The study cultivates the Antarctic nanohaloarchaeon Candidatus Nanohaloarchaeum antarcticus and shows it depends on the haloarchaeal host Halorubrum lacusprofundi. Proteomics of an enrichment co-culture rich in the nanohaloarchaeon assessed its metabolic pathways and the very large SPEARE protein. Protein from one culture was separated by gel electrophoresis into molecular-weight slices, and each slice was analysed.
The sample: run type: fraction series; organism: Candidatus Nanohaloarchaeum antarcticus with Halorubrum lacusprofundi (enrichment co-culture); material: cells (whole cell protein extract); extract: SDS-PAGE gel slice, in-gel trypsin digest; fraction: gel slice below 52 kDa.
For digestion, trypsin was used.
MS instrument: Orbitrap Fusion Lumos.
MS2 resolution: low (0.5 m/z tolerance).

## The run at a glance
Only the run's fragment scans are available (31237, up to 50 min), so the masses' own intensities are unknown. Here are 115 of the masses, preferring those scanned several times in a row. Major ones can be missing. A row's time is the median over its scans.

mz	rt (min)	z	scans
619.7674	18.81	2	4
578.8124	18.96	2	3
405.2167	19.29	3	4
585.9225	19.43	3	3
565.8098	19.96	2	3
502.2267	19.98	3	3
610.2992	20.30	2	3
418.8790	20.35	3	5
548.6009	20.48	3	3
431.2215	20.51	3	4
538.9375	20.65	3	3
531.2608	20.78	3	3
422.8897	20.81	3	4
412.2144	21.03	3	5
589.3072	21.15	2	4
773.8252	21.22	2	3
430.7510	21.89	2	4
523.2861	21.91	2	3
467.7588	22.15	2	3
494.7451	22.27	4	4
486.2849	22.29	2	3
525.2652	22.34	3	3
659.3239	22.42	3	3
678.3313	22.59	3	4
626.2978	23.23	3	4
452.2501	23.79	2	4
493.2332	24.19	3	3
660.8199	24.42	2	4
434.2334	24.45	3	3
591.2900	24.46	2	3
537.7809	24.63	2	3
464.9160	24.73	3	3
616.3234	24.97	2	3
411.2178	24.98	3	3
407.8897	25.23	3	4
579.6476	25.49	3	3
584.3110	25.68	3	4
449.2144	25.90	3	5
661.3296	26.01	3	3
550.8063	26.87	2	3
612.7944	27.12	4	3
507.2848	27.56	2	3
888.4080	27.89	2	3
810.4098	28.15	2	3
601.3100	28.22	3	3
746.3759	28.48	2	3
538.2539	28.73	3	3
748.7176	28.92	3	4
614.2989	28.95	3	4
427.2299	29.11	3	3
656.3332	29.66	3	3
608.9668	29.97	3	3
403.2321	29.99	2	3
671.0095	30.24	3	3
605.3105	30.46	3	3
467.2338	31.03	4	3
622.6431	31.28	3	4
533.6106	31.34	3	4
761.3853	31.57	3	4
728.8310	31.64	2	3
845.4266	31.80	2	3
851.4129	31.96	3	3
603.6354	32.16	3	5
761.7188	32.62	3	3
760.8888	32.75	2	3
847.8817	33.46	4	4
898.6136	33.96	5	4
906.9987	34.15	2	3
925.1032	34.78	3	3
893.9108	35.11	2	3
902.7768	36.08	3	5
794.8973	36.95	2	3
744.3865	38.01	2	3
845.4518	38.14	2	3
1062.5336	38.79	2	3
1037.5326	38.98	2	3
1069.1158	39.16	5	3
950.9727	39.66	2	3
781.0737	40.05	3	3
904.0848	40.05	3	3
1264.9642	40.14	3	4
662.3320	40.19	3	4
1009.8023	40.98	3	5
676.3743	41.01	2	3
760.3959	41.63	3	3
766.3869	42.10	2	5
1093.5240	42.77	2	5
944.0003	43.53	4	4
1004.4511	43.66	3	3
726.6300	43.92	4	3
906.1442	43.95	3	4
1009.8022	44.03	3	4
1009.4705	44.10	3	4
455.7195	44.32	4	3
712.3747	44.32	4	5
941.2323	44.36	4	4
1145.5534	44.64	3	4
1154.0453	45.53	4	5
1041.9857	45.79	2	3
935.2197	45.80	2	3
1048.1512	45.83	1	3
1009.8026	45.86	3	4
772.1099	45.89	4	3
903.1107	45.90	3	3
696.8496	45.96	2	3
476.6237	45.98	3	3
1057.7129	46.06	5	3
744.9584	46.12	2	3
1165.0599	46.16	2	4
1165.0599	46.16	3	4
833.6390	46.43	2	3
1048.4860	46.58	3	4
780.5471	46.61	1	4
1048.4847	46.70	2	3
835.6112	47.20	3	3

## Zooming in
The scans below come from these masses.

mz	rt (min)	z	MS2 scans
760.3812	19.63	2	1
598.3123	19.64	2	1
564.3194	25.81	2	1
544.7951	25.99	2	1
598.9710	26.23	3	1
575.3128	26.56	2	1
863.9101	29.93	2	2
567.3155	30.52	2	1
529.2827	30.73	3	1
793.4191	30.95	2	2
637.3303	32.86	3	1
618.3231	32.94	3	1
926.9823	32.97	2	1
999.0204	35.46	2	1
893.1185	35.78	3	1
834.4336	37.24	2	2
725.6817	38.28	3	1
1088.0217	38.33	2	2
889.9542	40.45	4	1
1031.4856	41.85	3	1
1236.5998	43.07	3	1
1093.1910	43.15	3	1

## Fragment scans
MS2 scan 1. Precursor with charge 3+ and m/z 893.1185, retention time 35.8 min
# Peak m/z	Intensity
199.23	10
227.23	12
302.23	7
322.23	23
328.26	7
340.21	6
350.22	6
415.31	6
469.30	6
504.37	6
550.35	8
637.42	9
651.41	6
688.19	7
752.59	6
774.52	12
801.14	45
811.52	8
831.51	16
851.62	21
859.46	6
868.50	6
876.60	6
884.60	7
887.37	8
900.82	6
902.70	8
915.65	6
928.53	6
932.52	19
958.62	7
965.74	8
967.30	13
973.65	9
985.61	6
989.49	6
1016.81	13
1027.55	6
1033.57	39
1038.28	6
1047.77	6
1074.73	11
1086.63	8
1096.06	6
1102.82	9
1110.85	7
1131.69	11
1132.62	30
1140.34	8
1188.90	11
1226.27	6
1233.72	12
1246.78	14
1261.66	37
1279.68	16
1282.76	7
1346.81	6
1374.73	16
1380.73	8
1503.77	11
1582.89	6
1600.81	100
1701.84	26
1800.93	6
Marked peaks: {"322.23": "y2 +FR", "550.35": "y4 +LD", "637.42": "y5 +S", "774.52": "y6 +H", "831.51": "y7 +G", "932.52": "y8 +T", "1033.57": "y9 +T", "1132.62": "y10 +V", "1261.66": "y11 +E", "1374.73": "y12 +I", "688.19": "y12^2", "1503.77": "y13 +E", "752.59": "y13^2", "1600.81": "y14 +P", "801.14": "y14^2", "1701.84": "y15 +T", "851.62": "y15^2", "1800.93": "y16 +V", "965.74": "y17^2 +E", "1226.27": "y22^2", "1282.76": "y23^2 +L", "227.23": "b2 +IL", "328.26": "b3 +T", "1582.89": "y14-18", "859.46": "b8-18", "958.62": "b9-18", "199.23": "a2", "887.37": "precursor-18^3"}
Call: ILTEAGYEVTPEIEVTTGHSLDFR, probability 0.99

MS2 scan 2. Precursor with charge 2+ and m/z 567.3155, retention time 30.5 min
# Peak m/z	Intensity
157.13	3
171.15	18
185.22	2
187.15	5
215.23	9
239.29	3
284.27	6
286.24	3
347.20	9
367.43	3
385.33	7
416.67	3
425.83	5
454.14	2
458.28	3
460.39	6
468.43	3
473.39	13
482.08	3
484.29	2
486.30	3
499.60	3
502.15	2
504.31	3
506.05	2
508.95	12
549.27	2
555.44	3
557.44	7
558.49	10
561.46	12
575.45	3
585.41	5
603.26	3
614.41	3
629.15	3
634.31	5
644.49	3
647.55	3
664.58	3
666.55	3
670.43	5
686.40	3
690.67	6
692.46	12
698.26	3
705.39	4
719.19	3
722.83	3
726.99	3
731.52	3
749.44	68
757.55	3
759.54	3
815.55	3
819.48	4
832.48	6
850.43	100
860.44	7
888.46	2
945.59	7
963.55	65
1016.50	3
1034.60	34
Marked peaks: {"347.20": "y3 +AEK", "460.39": "y4 +I", "561.46": "y5 +T", "692.46": "y6 +M", "749.44": "y7 +G", "850.43": "y8 +T", "963.55": "y9 +L", "1034.60": "y10 +A", "171.15": "b2 +VA", "284.27": "b3 +L", "385.33": "b4 +T", "731.52": "y7-18", "832.48": "y8-18", "945.59": "y9-18", "473.39": "y9-18^2", "1016.50": "y10-18", "508.95": "y10-18^2", "555.44": "b6-18", "759.54": "a8", "558.49": "precursor-18^2"}
Call: VALTGMTIAEK, probability 0.99

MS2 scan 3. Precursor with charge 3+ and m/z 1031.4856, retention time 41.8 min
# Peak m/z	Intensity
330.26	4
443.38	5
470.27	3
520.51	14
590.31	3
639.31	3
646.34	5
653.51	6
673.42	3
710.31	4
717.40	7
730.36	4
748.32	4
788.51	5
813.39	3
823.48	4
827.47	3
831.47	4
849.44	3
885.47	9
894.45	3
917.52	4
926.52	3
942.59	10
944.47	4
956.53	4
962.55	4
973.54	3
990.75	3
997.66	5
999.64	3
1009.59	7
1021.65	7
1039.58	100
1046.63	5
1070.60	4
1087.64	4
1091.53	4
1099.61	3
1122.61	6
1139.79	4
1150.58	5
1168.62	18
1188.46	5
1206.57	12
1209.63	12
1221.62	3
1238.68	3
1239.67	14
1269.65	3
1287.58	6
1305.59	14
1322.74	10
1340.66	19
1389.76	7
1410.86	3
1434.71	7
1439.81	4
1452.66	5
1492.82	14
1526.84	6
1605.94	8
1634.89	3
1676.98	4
Marked peaks: {"646.34": "y6", "717.40": "y7 +A", "788.51": "y8 +A", "885.47": "y9 +P", "942.59": "y10 +G", "1039.58": "y11 +P", "520.51": "y11^2", "1168.62": "y12 +E", "1239.67": "y13 +A", "1340.66": "y14 +T", "1439.81": "y15 +V", "1526.84": "y16 +S", "590.31": "b5", "748.32": "b7 +GT", "849.44": "b8 +T", "1091.53": "b10 +LE", "1206.57": "b11 +D", "1305.59": "b12 +V", "1452.66": "b13 +F", "1410.86": "b28^2", "1150.58": "y12-18", "1221.62": "y13-18", "730.36": "b7-18", "944.47": "b9-18", "1287.58": "b12-18", "1434.71": "b13-18", "1322.74": "b26-18^2 or y14-18"}
Call: MEAEEGTTLEDVFLSVTAEPGPAASESAPR at M+1, probability 0.99

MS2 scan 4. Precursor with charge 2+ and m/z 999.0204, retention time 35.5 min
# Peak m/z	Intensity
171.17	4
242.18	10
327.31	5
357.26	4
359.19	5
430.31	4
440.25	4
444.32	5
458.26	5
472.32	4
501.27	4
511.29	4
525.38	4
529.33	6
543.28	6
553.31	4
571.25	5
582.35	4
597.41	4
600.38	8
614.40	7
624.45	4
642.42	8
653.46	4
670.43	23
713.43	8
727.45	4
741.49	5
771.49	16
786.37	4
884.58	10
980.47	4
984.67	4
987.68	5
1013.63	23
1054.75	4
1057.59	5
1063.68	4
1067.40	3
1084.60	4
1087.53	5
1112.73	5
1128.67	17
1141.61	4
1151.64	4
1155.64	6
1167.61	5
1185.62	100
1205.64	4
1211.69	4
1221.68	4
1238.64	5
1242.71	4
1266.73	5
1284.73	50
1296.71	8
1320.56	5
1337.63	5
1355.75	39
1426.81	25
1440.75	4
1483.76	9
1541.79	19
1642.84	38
Marked peaks: {"444.32": "y4", "670.43": "y6 +PE", "771.49": "y7 +T", "884.58": "y8 +I", "1013.63": "y9 +E", "1128.67": "y10 +D", "1185.62": "y11 +G", "1284.73": "y12 +V", "1355.75": "y13 +A", "1426.81": "y14 +A", "1541.79": "y15 +D", "1642.84": "y16 +T", "171.17": "b2 +VA", "242.18": "b3 +A", "571.25": "b6 +ITD", "642.42": "b7 +A", "713.43": "b8 +A", "984.67": "b11 +VGD", "653.46": "y6-17", "1167.61": "y11-18", "1266.73": "y12-18", "553.31": "b6-18", "624.45": "b7-18", "327.31": "a4", "543.28": "a6", "614.40": "a7"}
Call: VAAITDAAVGDEITPELVGR, probability 0.90

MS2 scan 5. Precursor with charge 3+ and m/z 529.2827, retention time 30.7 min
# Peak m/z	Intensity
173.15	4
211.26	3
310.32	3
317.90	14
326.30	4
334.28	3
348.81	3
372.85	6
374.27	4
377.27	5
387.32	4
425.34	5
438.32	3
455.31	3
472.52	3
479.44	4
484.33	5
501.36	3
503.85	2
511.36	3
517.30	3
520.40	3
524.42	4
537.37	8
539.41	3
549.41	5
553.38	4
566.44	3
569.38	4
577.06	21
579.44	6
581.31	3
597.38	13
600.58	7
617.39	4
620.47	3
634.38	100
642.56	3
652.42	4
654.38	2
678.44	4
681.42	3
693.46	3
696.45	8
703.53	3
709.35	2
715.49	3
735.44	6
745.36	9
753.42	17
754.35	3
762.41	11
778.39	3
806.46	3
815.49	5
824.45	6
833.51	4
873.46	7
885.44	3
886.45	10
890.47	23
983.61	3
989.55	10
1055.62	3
Marked peaks: {"374.27": "y3 +QAR", "537.37": "y4 +Y", "634.38": "y5 +P", "317.90": "y5^2", "762.41": "y6 +Q", "833.51": "y7 +A", "890.47": "y8 +G", "989.55": "y9 +V", "173.15": "b2 +AT", "387.32": "b4 +VD", "484.33": "b5 +P", "597.38": "b6 +L", "696.45": "b7 +V", "348.81": "b7^2", "753.42": "b8 +G", "377.27": "b8^2", "824.45": "b9 +A", "617.39": "y5-17", "745.36": "y6-17", "678.44": "b7-18", "735.44": "b8-18", "806.46": "b9-18", "754.35": "b8 isotope"}
Call: ATVDPLVGAQPYQAR, probability 0.99

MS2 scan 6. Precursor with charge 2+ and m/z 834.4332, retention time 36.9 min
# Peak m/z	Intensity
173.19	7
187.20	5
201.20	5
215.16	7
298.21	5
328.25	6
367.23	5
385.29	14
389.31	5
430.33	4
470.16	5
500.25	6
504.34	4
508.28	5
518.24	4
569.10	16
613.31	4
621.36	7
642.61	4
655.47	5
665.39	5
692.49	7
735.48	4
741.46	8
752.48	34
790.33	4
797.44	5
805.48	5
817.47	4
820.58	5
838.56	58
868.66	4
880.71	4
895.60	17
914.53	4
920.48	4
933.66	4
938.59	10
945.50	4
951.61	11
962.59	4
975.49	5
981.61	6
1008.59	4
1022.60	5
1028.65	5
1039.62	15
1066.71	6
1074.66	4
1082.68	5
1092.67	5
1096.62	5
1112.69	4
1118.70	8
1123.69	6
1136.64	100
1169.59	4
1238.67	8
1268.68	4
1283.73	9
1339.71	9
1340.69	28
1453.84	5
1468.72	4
Marked peaks: {"389.31": "y3 +TLR", "518.24": "y4 +E", "655.47": "y5 +H", "752.48": "y6 +P", "938.59": "y7 +W", "1039.62": "y8 +T", "1136.64": "y9 +P", "569.10": "y9^2", "1283.73": "y10 +F", "1340.69": "y11 +G", "1453.84": "y12 +L", "215.16": "b2 +DV", "328.25": "b3 +L", "385.29": "b4 +G", "500.25": "y4-18", "735.48": "y6-17", "920.48": "y7-18", "1022.60": "y8-17", "1118.70": "y9-18", "367.23": "b4-18", "187.20": "a2", "504.34": "a5"}
Call: DVLGFPTWPHETLR, probability 0.99

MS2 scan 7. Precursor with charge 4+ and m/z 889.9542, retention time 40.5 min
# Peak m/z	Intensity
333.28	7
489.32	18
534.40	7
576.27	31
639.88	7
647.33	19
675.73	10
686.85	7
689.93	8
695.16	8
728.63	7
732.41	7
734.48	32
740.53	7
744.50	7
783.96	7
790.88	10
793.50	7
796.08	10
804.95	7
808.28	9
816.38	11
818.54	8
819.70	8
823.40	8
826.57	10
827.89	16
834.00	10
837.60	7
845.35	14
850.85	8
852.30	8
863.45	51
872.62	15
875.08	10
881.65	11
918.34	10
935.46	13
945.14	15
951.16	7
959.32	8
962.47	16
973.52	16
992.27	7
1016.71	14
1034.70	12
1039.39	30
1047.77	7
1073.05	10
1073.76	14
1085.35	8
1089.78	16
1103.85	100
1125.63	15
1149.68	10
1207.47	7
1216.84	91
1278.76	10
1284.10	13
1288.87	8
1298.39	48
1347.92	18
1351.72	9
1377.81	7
Marked peaks: {"333.28": "y3 +TGR", "489.32": "y5 +GV", "576.27": "y6 +S", "647.33": "y7 +A", "734.48": "y8 +S", "863.45": "y9 +E", "962.47": "y10 +V", "1125.63": "y11 +Y", "1351.72": "y13 +PE", "875.08": "y24^3", "534.40": "b5", "935.46": "b10", "1034.70": "b11 +V", "1149.68": "b12 +D", "1278.76": "b13 +E", "639.88": "b13^2", "1377.81": "b14 +V", "945.14": "b18^2", "973.52": "b19^2 +G", "1039.39": "b20^2 +M", "1103.85": "b21^2 +E", "1216.84": "b23^2 +PE", "1298.39": "b24^2 +Y", "1347.92": "b25^2 +V", "845.35": "y9-18", "818.54": "b9-18", "1016.71": "b11-18"}
Call: VVVVHGGSTVVDEVIERLGMEPEYVESASGVTGR, probability 0.99

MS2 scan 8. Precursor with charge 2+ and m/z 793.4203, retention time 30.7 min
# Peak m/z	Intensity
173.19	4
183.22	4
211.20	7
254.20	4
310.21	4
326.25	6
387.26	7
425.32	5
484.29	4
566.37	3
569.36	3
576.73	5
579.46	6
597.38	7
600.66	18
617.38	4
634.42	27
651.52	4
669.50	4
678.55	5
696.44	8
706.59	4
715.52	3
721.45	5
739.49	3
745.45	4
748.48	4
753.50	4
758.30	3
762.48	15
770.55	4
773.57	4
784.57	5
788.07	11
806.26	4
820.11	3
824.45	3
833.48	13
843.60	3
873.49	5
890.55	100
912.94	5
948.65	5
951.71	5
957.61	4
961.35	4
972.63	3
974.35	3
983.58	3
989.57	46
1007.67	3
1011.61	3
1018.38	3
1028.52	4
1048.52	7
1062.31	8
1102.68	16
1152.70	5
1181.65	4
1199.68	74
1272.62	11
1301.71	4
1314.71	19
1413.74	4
Same neutral mass as scan 5, at another charge and at about the same time. Shared peaks include that scan's b7, b8, b9, y5, y6, y7, y8 and y9.
Marked peaks: {"634.42": "y5", "762.48": "y6 +Q", "833.48": "y7 +A", "890.55": "y8 +G", "989.57": "y9 +V", "1102.68": "y10 +L", "1199.68": "y11 +P", "600.66": "y11^2", "1314.71": "y12 +D", "1413.74": "y13 +V", "173.19": "b2 +AT", "387.26": "b4 +VD", "484.29": "b5 +P", "597.38": "b6 +L", "696.44": "b7 +V", "753.50": "b8 +G", "824.45": "b9 +A", "617.38": "y5-17", "745.45": "y6-17", "873.49": "y8-17", "972.63": "y9-17", "1181.65": "y11-18", "254.20": "b3-18", "579.46": "b6-18", "678.55": "b7-18", "569.36": "a6", "784.57": "precursor-18^2"}
Call: ATVDPLVGAQPYQAR, probability 0.99

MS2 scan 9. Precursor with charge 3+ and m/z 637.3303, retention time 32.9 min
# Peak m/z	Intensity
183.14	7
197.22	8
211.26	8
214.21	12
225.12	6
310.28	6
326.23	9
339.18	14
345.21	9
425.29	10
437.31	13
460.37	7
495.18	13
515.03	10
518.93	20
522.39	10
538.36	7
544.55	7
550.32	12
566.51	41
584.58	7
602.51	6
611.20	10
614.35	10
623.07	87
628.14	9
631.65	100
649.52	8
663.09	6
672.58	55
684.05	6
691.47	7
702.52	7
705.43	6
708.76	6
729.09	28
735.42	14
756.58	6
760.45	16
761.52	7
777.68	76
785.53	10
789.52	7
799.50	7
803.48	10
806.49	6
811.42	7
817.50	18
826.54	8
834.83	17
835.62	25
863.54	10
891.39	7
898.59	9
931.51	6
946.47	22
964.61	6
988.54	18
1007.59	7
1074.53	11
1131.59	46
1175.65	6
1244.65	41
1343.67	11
Marked peaks: {"345.21": "y3 +VAR", "460.37": "y4 +D", "817.50": "y6 +H[Carbamidomethyl]Y", "946.47": "y7 +E", "1074.53": "y8 +Q", "1131.59": "y9 +G", "566.51": "y9^2", "1244.65": "y10 +L", "623.07": "y10^2", "1343.67": "y11 +V", "672.58": "y11^2", "729.09": "y12^2 +L", "777.68": "y13^2 +P", "518.93": "y13^3", "834.83": "y14^2 +D", "891.39": "y15^2 +L", "964.61": "b9", "799.50": "y6-18", "225.12": "b2-17", "339.18": "b3-18", "437.31": "b4-17", "550.32": "b5-17", "214.21": "a2", "631.65": "precursor-18^3"}
Call: QLDPLVLGQEH[Carbamidomethyl]YDVAR, probability 0.50; else QLDPLVLGQE[Carbamidomethyl]HYDVAR, probability 0.10; else QLDPLVLGQEHYD[Carbamidomethyl]VAR, probability 0.10

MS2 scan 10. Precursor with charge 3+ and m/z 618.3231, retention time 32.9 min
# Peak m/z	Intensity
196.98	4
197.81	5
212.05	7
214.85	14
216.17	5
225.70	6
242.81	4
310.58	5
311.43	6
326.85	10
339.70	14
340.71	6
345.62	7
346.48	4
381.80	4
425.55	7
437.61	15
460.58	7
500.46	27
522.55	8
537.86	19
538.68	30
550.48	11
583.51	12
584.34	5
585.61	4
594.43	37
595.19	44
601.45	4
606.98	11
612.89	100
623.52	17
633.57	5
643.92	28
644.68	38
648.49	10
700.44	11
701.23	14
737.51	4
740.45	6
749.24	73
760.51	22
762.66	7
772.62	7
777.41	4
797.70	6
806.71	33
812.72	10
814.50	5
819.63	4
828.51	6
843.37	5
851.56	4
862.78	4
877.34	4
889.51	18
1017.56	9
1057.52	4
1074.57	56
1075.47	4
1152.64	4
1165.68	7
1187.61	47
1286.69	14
Marked peaks: {"623.52": "y5", "760.51": "y6 +H", "889.51": "y7 +E", "1017.56": "y8 +Q", "1074.57": "y9 +G", "537.86": "y9^2", "1187.61": "y10 +L", "594.43": "y10^2", "1286.69": "y11 +V", "643.92": "y11^2", "700.44": "y12^2 +L", "749.24": "y13^2 +P", "806.71": "y14^2 +D", "500.46": "y8-18^2", "1057.52": "y9-17", "648.49": "b6-18", "606.98": "b11-18^2", "1075.47": "y9 isotope"}
Call: QLDPLVLGQEHYDVAR, probability 0.99

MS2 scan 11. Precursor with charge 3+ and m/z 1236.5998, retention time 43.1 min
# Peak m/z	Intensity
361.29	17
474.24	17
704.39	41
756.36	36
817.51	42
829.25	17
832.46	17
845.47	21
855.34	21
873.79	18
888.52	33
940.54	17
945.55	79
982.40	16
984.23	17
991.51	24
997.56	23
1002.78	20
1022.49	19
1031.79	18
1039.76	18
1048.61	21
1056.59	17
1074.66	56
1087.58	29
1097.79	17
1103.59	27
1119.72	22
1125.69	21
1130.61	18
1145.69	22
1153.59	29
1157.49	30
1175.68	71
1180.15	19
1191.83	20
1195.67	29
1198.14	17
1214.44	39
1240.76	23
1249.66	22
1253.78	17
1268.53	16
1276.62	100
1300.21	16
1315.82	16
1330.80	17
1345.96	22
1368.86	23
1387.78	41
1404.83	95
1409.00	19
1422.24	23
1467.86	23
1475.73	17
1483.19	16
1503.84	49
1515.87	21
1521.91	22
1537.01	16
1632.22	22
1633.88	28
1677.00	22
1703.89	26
Marked peaks: {"361.29": "y3 +GER", "474.24": "y4 +L", "704.39": "y6 +ET", "817.51": "y7 +I", "888.52": "y8 +A", "945.55": "y9 +G", "1074.66": "y10 +E", "1175.68": "y11 +T", "1276.62": "y12 +T", "1404.83": "y13 +Q", "1503.84": "y14 +V", "756.36": "b7", "855.34": "b8 +V", "1130.61": "b10 +KF", "1633.88": "b14", "1056.59": "y10-18", "1467.86": "y26-18^2", "1249.66": "a11", "1703.89": "y16 or y30^2"}
Call: VSDDPEIVKFM[Oxidation]LENLEEAEVQTTEGAIETLGER, probability 0.99

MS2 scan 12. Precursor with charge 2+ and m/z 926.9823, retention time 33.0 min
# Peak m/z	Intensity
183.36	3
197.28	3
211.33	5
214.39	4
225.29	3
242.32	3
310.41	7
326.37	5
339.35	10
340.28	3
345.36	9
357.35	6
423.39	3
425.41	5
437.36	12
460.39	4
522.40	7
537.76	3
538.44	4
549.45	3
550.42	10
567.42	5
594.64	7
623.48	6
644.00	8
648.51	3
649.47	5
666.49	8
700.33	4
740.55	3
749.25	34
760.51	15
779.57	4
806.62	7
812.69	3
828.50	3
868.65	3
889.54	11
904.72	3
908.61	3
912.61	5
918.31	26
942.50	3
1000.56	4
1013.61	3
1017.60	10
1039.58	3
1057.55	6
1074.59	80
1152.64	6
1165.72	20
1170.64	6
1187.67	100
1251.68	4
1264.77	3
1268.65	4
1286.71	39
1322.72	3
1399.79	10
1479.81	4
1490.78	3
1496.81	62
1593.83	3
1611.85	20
Same neutral mass as scan 10, in a different charge state and at about the same time. Recurring here: scan 10's y9, y9^2, y10, y10^2, y11, y11^2, y13^2 and y14^2.
Marked peaks: {"345.36": "y3 +VAR", "460.39": "y4 +D", "623.48": "y5 +Y", "760.51": "y6 +H", "889.54": "y7 +E", "1017.60": "y8 +Q", "1074.59": "y9 +G", "537.76": "y9^2", "1187.67": "y10 +L", "594.64": "y10^2", "1286.71": "y11 +V", "644.00": "y11^2", "1399.79": "y12 +L", "1496.81": "y13 +P", "749.25": "y13^2", "1611.85": "y14 +D", "806.62": "y14^2", "242.32": "b2 +QL", "357.35": "b3 +D", "567.42": "b5 +PL", "666.49": "b6 +V", "779.57": "b7 +L", "1000.56": "y8-17", "1057.55": "y9-17", "1170.64": "y10-17", "1268.65": "y11-18", "1479.81": "y13-17", "1593.83": "y14-18", "225.29": "b2-17", "339.35": "b3-18", "437.36": "b4-17", "549.45": "b5-18", "550.42": "b5-17", "648.51": "b6-18", "649.47": "b6-17", "1490.78": "b13-18", "214.39": "a2", "918.31": "precursor-18^2"}
Call: QLDPLVLGQEHYDVAR, probability 0.99

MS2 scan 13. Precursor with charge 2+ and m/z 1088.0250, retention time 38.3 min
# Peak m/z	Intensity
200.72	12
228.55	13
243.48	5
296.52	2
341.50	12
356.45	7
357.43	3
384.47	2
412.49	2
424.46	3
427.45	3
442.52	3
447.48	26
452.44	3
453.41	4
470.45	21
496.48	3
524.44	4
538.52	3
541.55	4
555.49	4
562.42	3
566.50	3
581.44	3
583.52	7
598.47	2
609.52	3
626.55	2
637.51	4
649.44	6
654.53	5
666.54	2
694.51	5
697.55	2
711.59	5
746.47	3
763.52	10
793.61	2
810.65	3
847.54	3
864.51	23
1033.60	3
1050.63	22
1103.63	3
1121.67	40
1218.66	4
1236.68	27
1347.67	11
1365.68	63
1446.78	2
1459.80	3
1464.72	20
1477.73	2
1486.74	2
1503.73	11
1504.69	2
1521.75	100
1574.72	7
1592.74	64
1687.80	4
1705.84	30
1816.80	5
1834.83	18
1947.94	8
Marked peaks: {"447.48": "y4", "562.42": "y5 +D", "649.44": "y6 +S", "763.52": "y7 +N", "864.51": "y8 +T", "1050.63": "y9 +W", "1121.67": "y10 +A", "1236.68": "y11 +D", "1365.68": "y12 +E", "1464.72": "y13 +V", "1521.75": "y14 +G", "1592.74": "y15 +A", "1705.84": "y16 +L", "1834.83": "y17 +E", "1947.94": "y18 +L", "341.50": "b3 +NIL", "470.45": "b4 +E", "583.52": "b5 +L", "654.53": "b6 +A", "711.59": "b7 +G", "810.65": "b8 +V", "746.47": "y7-17", "847.54": "y8-17", "1033.60": "y9-17", "1103.63": "y10-18", "1218.66": "y11-18", "1347.67": "y12-18", "1446.78": "y13-18", "1503.73": "y14-18", "452.44": "b4-18", "453.41": "b4-17", "566.50": "b5-17", "637.51": "b6-17", "694.51": "b7-17", "793.61": "b8-17", "442.52": "a4", "555.49": "a5", "626.55": "a6"}
Call: NILELAGVEDAWTNSDGNTR, probability 0.90

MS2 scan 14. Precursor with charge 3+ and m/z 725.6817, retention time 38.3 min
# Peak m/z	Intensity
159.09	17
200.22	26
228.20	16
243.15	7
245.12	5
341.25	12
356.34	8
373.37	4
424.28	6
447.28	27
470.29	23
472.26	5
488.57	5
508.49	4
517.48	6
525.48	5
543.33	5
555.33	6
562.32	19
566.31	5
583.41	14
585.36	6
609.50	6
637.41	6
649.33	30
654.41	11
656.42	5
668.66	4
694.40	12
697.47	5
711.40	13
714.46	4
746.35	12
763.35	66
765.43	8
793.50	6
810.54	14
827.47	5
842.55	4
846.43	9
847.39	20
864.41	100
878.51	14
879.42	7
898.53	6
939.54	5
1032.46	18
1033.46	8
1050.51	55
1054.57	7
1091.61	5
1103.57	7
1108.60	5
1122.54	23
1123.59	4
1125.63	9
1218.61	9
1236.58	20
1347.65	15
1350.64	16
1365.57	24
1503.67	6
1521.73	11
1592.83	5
Same neutral mass as scan 13, in a different charge state and at about the same time. Shared peaks include scan 13's y6, y7, y8, y9, y11, y12, y14 and y15.
Marked peaks: {"447.28": "y4", "562.32": "y5 +D", "649.33": "y6 +S", "763.35": "y7 +N", "864.41": "y8 +T", "1050.51": "y9 +W", "1236.58": "y11 +DA", "1365.57": "y12 +E", "1521.73": "y14 +GV", "1592.83": "y15 +A", "228.20": "b2 +NI", "341.25": "b3 +L", "470.29": "b4 +E", "583.41": "b5 +L", "654.41": "b6 +A", "711.40": "b7 +G", "356.34": "b7^2", "810.54": "b8 +V", "939.54": "b9 +E", "1054.57": "b10 +D", "1125.63": "b11 +A", "656.42": "b12^2 +W", "746.35": "y7-17", "846.43": "y8-18", "847.39": "y8-17", "1032.46": "y9-18", "1103.57": "y10-18", "1218.61": "y11-18", "1347.65": "y12-18", "1503.67": "y14-18", "566.31": "b5-17", "637.41": "b6-17", "694.40": "b7-17", "793.50": "b8-17", "1108.60": "b11-17", "200.22": "a2", "159.09": "Imm-W"}
Call: NILELAGVEDAWTNSDGNTR, probability 0.99

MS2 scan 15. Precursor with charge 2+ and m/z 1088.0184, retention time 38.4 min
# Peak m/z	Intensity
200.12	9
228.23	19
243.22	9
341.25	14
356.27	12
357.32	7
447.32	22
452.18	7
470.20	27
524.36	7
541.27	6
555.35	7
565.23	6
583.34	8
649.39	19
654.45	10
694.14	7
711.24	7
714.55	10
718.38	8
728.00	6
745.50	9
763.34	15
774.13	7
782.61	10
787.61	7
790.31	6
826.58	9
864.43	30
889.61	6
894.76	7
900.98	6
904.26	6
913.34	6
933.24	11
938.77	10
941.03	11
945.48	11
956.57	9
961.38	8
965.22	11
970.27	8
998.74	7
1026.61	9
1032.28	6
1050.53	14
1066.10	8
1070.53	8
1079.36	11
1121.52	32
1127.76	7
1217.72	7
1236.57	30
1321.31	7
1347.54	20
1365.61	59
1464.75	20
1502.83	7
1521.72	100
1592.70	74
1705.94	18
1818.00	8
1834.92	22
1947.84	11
Same neutral mass as scan 14, in a different charge state and at about the same time. Shared peaks include scan 14's y6, y7, y8, y9, y11, y12, y14 and y15.
Marked peaks: {"447.32": "y4", "649.39": "y6 +SD", "763.34": "y7 +N", "864.43": "y8 +T", "1050.53": "y9 +W", "1121.52": "y10 +A", "1236.57": "y11 +D", "1365.61": "y12 +E", "1464.75": "y13 +V", "1521.72": "y14 +G", "1592.70": "y15 +A", "1705.94": "y16 +L", "1834.92": "y17 +E", "1947.84": "y18 +L", "228.23": "b2 +NI", "341.25": "b3 +L", "470.20": "b4 +E", "583.34": "b5 +L", "654.45": "b6 +A", "1347.54": "y12-18", "452.18": "b4-18", "200.12": "a2", "555.35": "a5", "782.61": "a8", "1026.61": "a10", "1079.36": "precursor-18^2"}
Call: NILELAGVEDAWTNSDGNTR, probability 0.99

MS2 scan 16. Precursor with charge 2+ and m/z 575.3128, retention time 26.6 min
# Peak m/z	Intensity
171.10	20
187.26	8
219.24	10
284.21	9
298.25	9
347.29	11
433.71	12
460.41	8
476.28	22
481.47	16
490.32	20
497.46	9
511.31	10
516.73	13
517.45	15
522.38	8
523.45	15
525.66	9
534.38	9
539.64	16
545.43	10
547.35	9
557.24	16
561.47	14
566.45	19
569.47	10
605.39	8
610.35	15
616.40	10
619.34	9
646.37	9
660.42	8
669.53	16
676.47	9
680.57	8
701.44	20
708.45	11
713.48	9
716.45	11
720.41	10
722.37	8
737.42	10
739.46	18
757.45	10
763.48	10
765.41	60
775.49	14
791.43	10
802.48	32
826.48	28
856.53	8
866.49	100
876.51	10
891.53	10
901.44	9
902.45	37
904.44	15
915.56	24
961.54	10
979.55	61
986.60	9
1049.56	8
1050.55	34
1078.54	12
Against scan 2, this peptide measures about 15.99 Da heavier. The peaks in common include that scan's b2, b3, y3, y4 and y5. Moved by the same mass: that scan's y6 to 708.45, y7 to 765.41, y8 to 866.49, y9 to 979.55, y10 to 1050.55.
Marked peaks: {"347.29": "y3 +AEK", "460.41": "y4 +I", "561.47": "y5 +T", "708.45": "y6 +M[Oxidation]", "765.41": "y7 +G", "866.49": "y8 +T", "433.71": "y8^2", "979.55": "y9 +L", "490.32": "y9^2", "1050.55": "y10 +A", "171.10": "b2 +VA", "284.21": "b3 +L", "961.54": "y9-18", "856.53": "b9-18", "775.49": "a8", "566.45": "precursor-18^2"}
Call: VALTGM[Oxidation]TIAEK, probability 0.99

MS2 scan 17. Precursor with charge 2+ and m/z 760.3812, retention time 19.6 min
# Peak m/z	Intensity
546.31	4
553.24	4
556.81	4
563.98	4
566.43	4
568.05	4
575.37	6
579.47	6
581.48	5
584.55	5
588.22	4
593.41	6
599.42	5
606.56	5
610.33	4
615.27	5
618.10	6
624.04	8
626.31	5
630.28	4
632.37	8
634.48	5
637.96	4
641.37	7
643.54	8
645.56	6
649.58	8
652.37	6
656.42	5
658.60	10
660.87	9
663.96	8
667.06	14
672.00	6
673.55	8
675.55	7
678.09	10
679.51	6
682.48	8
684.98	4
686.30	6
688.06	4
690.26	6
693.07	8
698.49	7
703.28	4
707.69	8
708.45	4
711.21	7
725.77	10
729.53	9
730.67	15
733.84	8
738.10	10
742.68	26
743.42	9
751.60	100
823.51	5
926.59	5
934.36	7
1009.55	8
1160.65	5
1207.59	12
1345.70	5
Marked peaks: none
Call: not identified

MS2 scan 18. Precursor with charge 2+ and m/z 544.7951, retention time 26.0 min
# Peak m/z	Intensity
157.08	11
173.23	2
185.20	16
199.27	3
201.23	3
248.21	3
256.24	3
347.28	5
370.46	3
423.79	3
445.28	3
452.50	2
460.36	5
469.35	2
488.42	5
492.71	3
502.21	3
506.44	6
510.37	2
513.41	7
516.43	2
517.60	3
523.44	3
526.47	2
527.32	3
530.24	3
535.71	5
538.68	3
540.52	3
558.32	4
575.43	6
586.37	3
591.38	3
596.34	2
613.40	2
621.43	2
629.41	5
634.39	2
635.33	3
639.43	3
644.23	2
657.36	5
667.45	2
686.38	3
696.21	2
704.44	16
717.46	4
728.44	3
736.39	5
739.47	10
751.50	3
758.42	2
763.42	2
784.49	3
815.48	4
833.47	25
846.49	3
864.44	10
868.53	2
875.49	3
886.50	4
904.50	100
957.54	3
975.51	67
Marked peaks: {"248.21": "y2 +TK", "347.28": "y3 +V", "460.36": "y4 +I", "575.43": "y5 +D", "704.44": "y6 +E", "833.47": "y7 +E", "904.50": "y8 +A", "975.51": "y9 +A", "185.20": "b2 +IA", "256.24": "b3 +A", "629.41": "b6 +EED", "558.32": "y5-17", "686.38": "y6-18", "815.48": "y7-18", "886.50": "y8-18", "957.54": "y9-18", "157.08": "a2"}
Call: IAAEEDIVTK, probability 0.99

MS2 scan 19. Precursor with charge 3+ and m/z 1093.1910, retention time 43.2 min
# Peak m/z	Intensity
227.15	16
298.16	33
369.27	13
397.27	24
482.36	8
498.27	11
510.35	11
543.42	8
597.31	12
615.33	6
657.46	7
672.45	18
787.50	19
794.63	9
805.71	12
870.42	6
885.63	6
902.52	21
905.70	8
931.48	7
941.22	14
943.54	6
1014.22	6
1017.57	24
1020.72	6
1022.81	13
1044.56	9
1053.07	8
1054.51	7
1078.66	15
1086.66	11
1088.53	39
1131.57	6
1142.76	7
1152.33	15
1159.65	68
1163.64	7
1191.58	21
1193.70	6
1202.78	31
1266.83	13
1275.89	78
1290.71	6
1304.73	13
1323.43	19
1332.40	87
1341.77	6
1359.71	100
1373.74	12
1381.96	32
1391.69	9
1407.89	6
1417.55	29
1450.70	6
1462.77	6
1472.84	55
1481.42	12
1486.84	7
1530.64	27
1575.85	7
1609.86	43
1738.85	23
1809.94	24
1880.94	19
Marked peaks: {"543.42": "y5", "672.45": "y6 +E", "787.50": "y7 +D", "902.52": "y8 +D", "1017.57": "y9 +D", "1088.53": "y10 +A", "1159.65": "y11 +A", "1359.71": "y13 +SI", "1472.84": "y14 +L", "1609.86": "y15 +H", "805.71": "y15^2", "1738.85": "y16 +E", "870.42": "y16^2", "1809.94": "y17 +A", "905.70": "y17^2", "1880.94": "y18 +A", "941.22": "y18^2", "1022.81": "y19^2 +Y", "1275.89": "y23^2", "1332.40": "y24^2 +L", "1381.96": "y25^2 +V", "1417.55": "y26^2 +A", "1530.64": "y28^2 +PE", "1020.72": "y28^3", "615.33": "b6", "1341.77": "y13-18", "1266.83": "y23-18^2", "1323.43": "y24-18^2", "298.16": "b3-18", "498.27": "b5-18", "597.31": "b6-18", "1450.70": "b13-18", "1086.66": "b20-18^2"}
Call: SMPEAVLFTEEYAAEHLSIAADDDEALLAR, probability 0.99

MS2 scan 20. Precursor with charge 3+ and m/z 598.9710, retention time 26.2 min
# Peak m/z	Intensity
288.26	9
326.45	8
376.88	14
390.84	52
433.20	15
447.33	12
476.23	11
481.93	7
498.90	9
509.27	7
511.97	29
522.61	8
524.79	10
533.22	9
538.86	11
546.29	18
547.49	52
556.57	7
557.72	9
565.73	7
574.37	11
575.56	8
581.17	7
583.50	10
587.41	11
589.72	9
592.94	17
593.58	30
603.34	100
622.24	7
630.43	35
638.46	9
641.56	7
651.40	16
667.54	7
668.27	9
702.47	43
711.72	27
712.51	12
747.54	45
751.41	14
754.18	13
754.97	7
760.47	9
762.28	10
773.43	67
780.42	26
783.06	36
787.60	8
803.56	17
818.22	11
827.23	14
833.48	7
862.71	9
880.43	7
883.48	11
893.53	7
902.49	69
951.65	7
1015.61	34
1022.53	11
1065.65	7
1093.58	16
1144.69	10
Marked peaks: {"288.26": "y2 +LR", "546.29": "y4 +EE", "603.34": "y5 +G", "702.47": "y6 +V", "773.43": "y7 +A", "902.49": "y8 +E", "1015.61": "y9 +I", "1144.69": "y10 +E", "641.56": "y11^2 +H", "827.23": "y14^2 +EKN", "862.71": "y15^2 +A", "651.40": "b6", "326.45": "b6^2", "780.42": "b7 +E", "390.84": "b7^2", "893.53": "b8 +I", "447.33": "b8^2", "1022.53": "b9 +E", "511.97": "b9^2", "1093.58": "b10 +A", "547.49": "b10^2"}
Call: AAEKNHEIEAVGEELR, probability 0.99

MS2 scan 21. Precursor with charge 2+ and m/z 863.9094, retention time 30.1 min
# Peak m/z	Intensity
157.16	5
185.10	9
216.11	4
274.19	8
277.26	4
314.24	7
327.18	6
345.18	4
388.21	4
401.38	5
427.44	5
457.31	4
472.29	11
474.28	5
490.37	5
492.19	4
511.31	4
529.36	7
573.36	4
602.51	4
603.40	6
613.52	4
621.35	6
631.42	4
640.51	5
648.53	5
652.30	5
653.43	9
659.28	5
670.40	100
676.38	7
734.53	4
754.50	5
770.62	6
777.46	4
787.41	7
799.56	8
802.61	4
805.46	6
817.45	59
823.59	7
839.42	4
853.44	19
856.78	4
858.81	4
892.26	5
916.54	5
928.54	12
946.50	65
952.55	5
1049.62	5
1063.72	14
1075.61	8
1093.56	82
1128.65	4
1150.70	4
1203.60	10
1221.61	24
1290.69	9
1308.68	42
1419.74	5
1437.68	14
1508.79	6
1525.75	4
Marked peaks: none
Call: unknown

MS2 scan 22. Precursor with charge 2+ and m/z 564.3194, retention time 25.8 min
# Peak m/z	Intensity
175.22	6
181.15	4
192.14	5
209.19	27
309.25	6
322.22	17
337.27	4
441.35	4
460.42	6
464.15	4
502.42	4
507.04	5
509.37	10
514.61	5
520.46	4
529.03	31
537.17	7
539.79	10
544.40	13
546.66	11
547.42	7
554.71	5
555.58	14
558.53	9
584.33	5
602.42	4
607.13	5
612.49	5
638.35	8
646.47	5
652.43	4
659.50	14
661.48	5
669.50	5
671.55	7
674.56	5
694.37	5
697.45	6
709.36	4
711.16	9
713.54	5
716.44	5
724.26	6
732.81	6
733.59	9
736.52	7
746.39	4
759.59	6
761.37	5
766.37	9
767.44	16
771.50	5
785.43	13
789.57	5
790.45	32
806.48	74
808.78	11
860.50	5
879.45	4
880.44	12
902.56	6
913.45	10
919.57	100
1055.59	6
Marked peaks: {"175.22": "y1 +R", "544.40": "y4 +QLK", "659.50": "y5 +D", "806.48": "y6 +F", "919.57": "y7 +I", "460.42": "y7^2", "529.03": "y8^2 +H", "209.19": "b2 +AH", "322.22": "b3 +I", "584.33": "b5 +FD", "902.56": "y7-17", "694.37": "b6-18", "181.15": "a2", "555.58": "precursor-18^2"}
Call: AHIFDQLKR, probability 0.98

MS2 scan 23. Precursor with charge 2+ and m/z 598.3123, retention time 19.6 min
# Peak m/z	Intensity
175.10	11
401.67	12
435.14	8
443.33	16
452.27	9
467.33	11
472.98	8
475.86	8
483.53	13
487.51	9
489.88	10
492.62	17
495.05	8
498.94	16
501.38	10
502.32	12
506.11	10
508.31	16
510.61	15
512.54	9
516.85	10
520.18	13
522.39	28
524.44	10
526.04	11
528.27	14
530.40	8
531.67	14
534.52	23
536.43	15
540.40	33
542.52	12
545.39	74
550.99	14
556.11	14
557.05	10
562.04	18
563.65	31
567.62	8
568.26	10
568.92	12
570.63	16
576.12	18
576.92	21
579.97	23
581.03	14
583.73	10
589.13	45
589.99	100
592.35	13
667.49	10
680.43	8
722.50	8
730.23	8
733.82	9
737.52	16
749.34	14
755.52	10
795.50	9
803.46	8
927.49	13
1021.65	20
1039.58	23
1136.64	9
Marked peaks: {"175.10": "y1 +R", "722.50": "y6", "1039.58": "y9 +SET", "545.39": "b5", "755.52": "b7 +PL", "1021.65": "b9 +HE", "536.43": "y4-18", "528.27": "b5-17", "737.52": "b7-18", "589.13": "precursor-18^2"}
Call: RSETAPLHER, probability 0.35

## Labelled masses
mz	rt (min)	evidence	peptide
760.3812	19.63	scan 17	unlabelled
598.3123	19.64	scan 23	RSETAPLHER (only a guess)
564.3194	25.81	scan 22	AHIFDQLKR
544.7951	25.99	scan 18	IAAEEDIVTK
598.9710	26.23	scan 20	AAEKNHEIEAVGEELR
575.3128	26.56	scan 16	VALTGM[Oxidation]TIAEK
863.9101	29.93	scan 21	unlabelled
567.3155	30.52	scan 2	VALTGMTIAEK
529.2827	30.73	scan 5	ATVDPLVGAQPYQAR
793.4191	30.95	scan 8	ATVDPLVGAQPYQAR
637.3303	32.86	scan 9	QLDPLVLGQEH[Carbamidomethyl]YDVAR (only a guess)
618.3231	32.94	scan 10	QLDPLVLGQEHYDVAR
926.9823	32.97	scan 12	QLDPLVLGQEHYDVAR
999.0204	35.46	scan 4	VAAITDAAVGDEITPELVGR
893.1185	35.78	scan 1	ILTEAGYEVTPEIEVTTGHSLDFR
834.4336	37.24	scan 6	DVLGFPTWPHETLR
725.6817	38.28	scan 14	NILELAGVEDAWTNSDGNTR
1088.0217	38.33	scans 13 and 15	NILELAGVEDAWTNSDGNTR
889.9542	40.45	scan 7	VVVVHGGSTVVDEVIERLGMEPEYVESASGVTGR
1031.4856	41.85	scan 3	MEAEEGTTLEDVFLSVTAEPGPAASESAPR at M+1
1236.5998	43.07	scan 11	VSDDPEIVKFM[Oxidation]LENLEEAEVQTTEGAIETLGER
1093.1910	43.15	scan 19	SMPEAVLFTEEYAAEHLSIAADDDEALLAR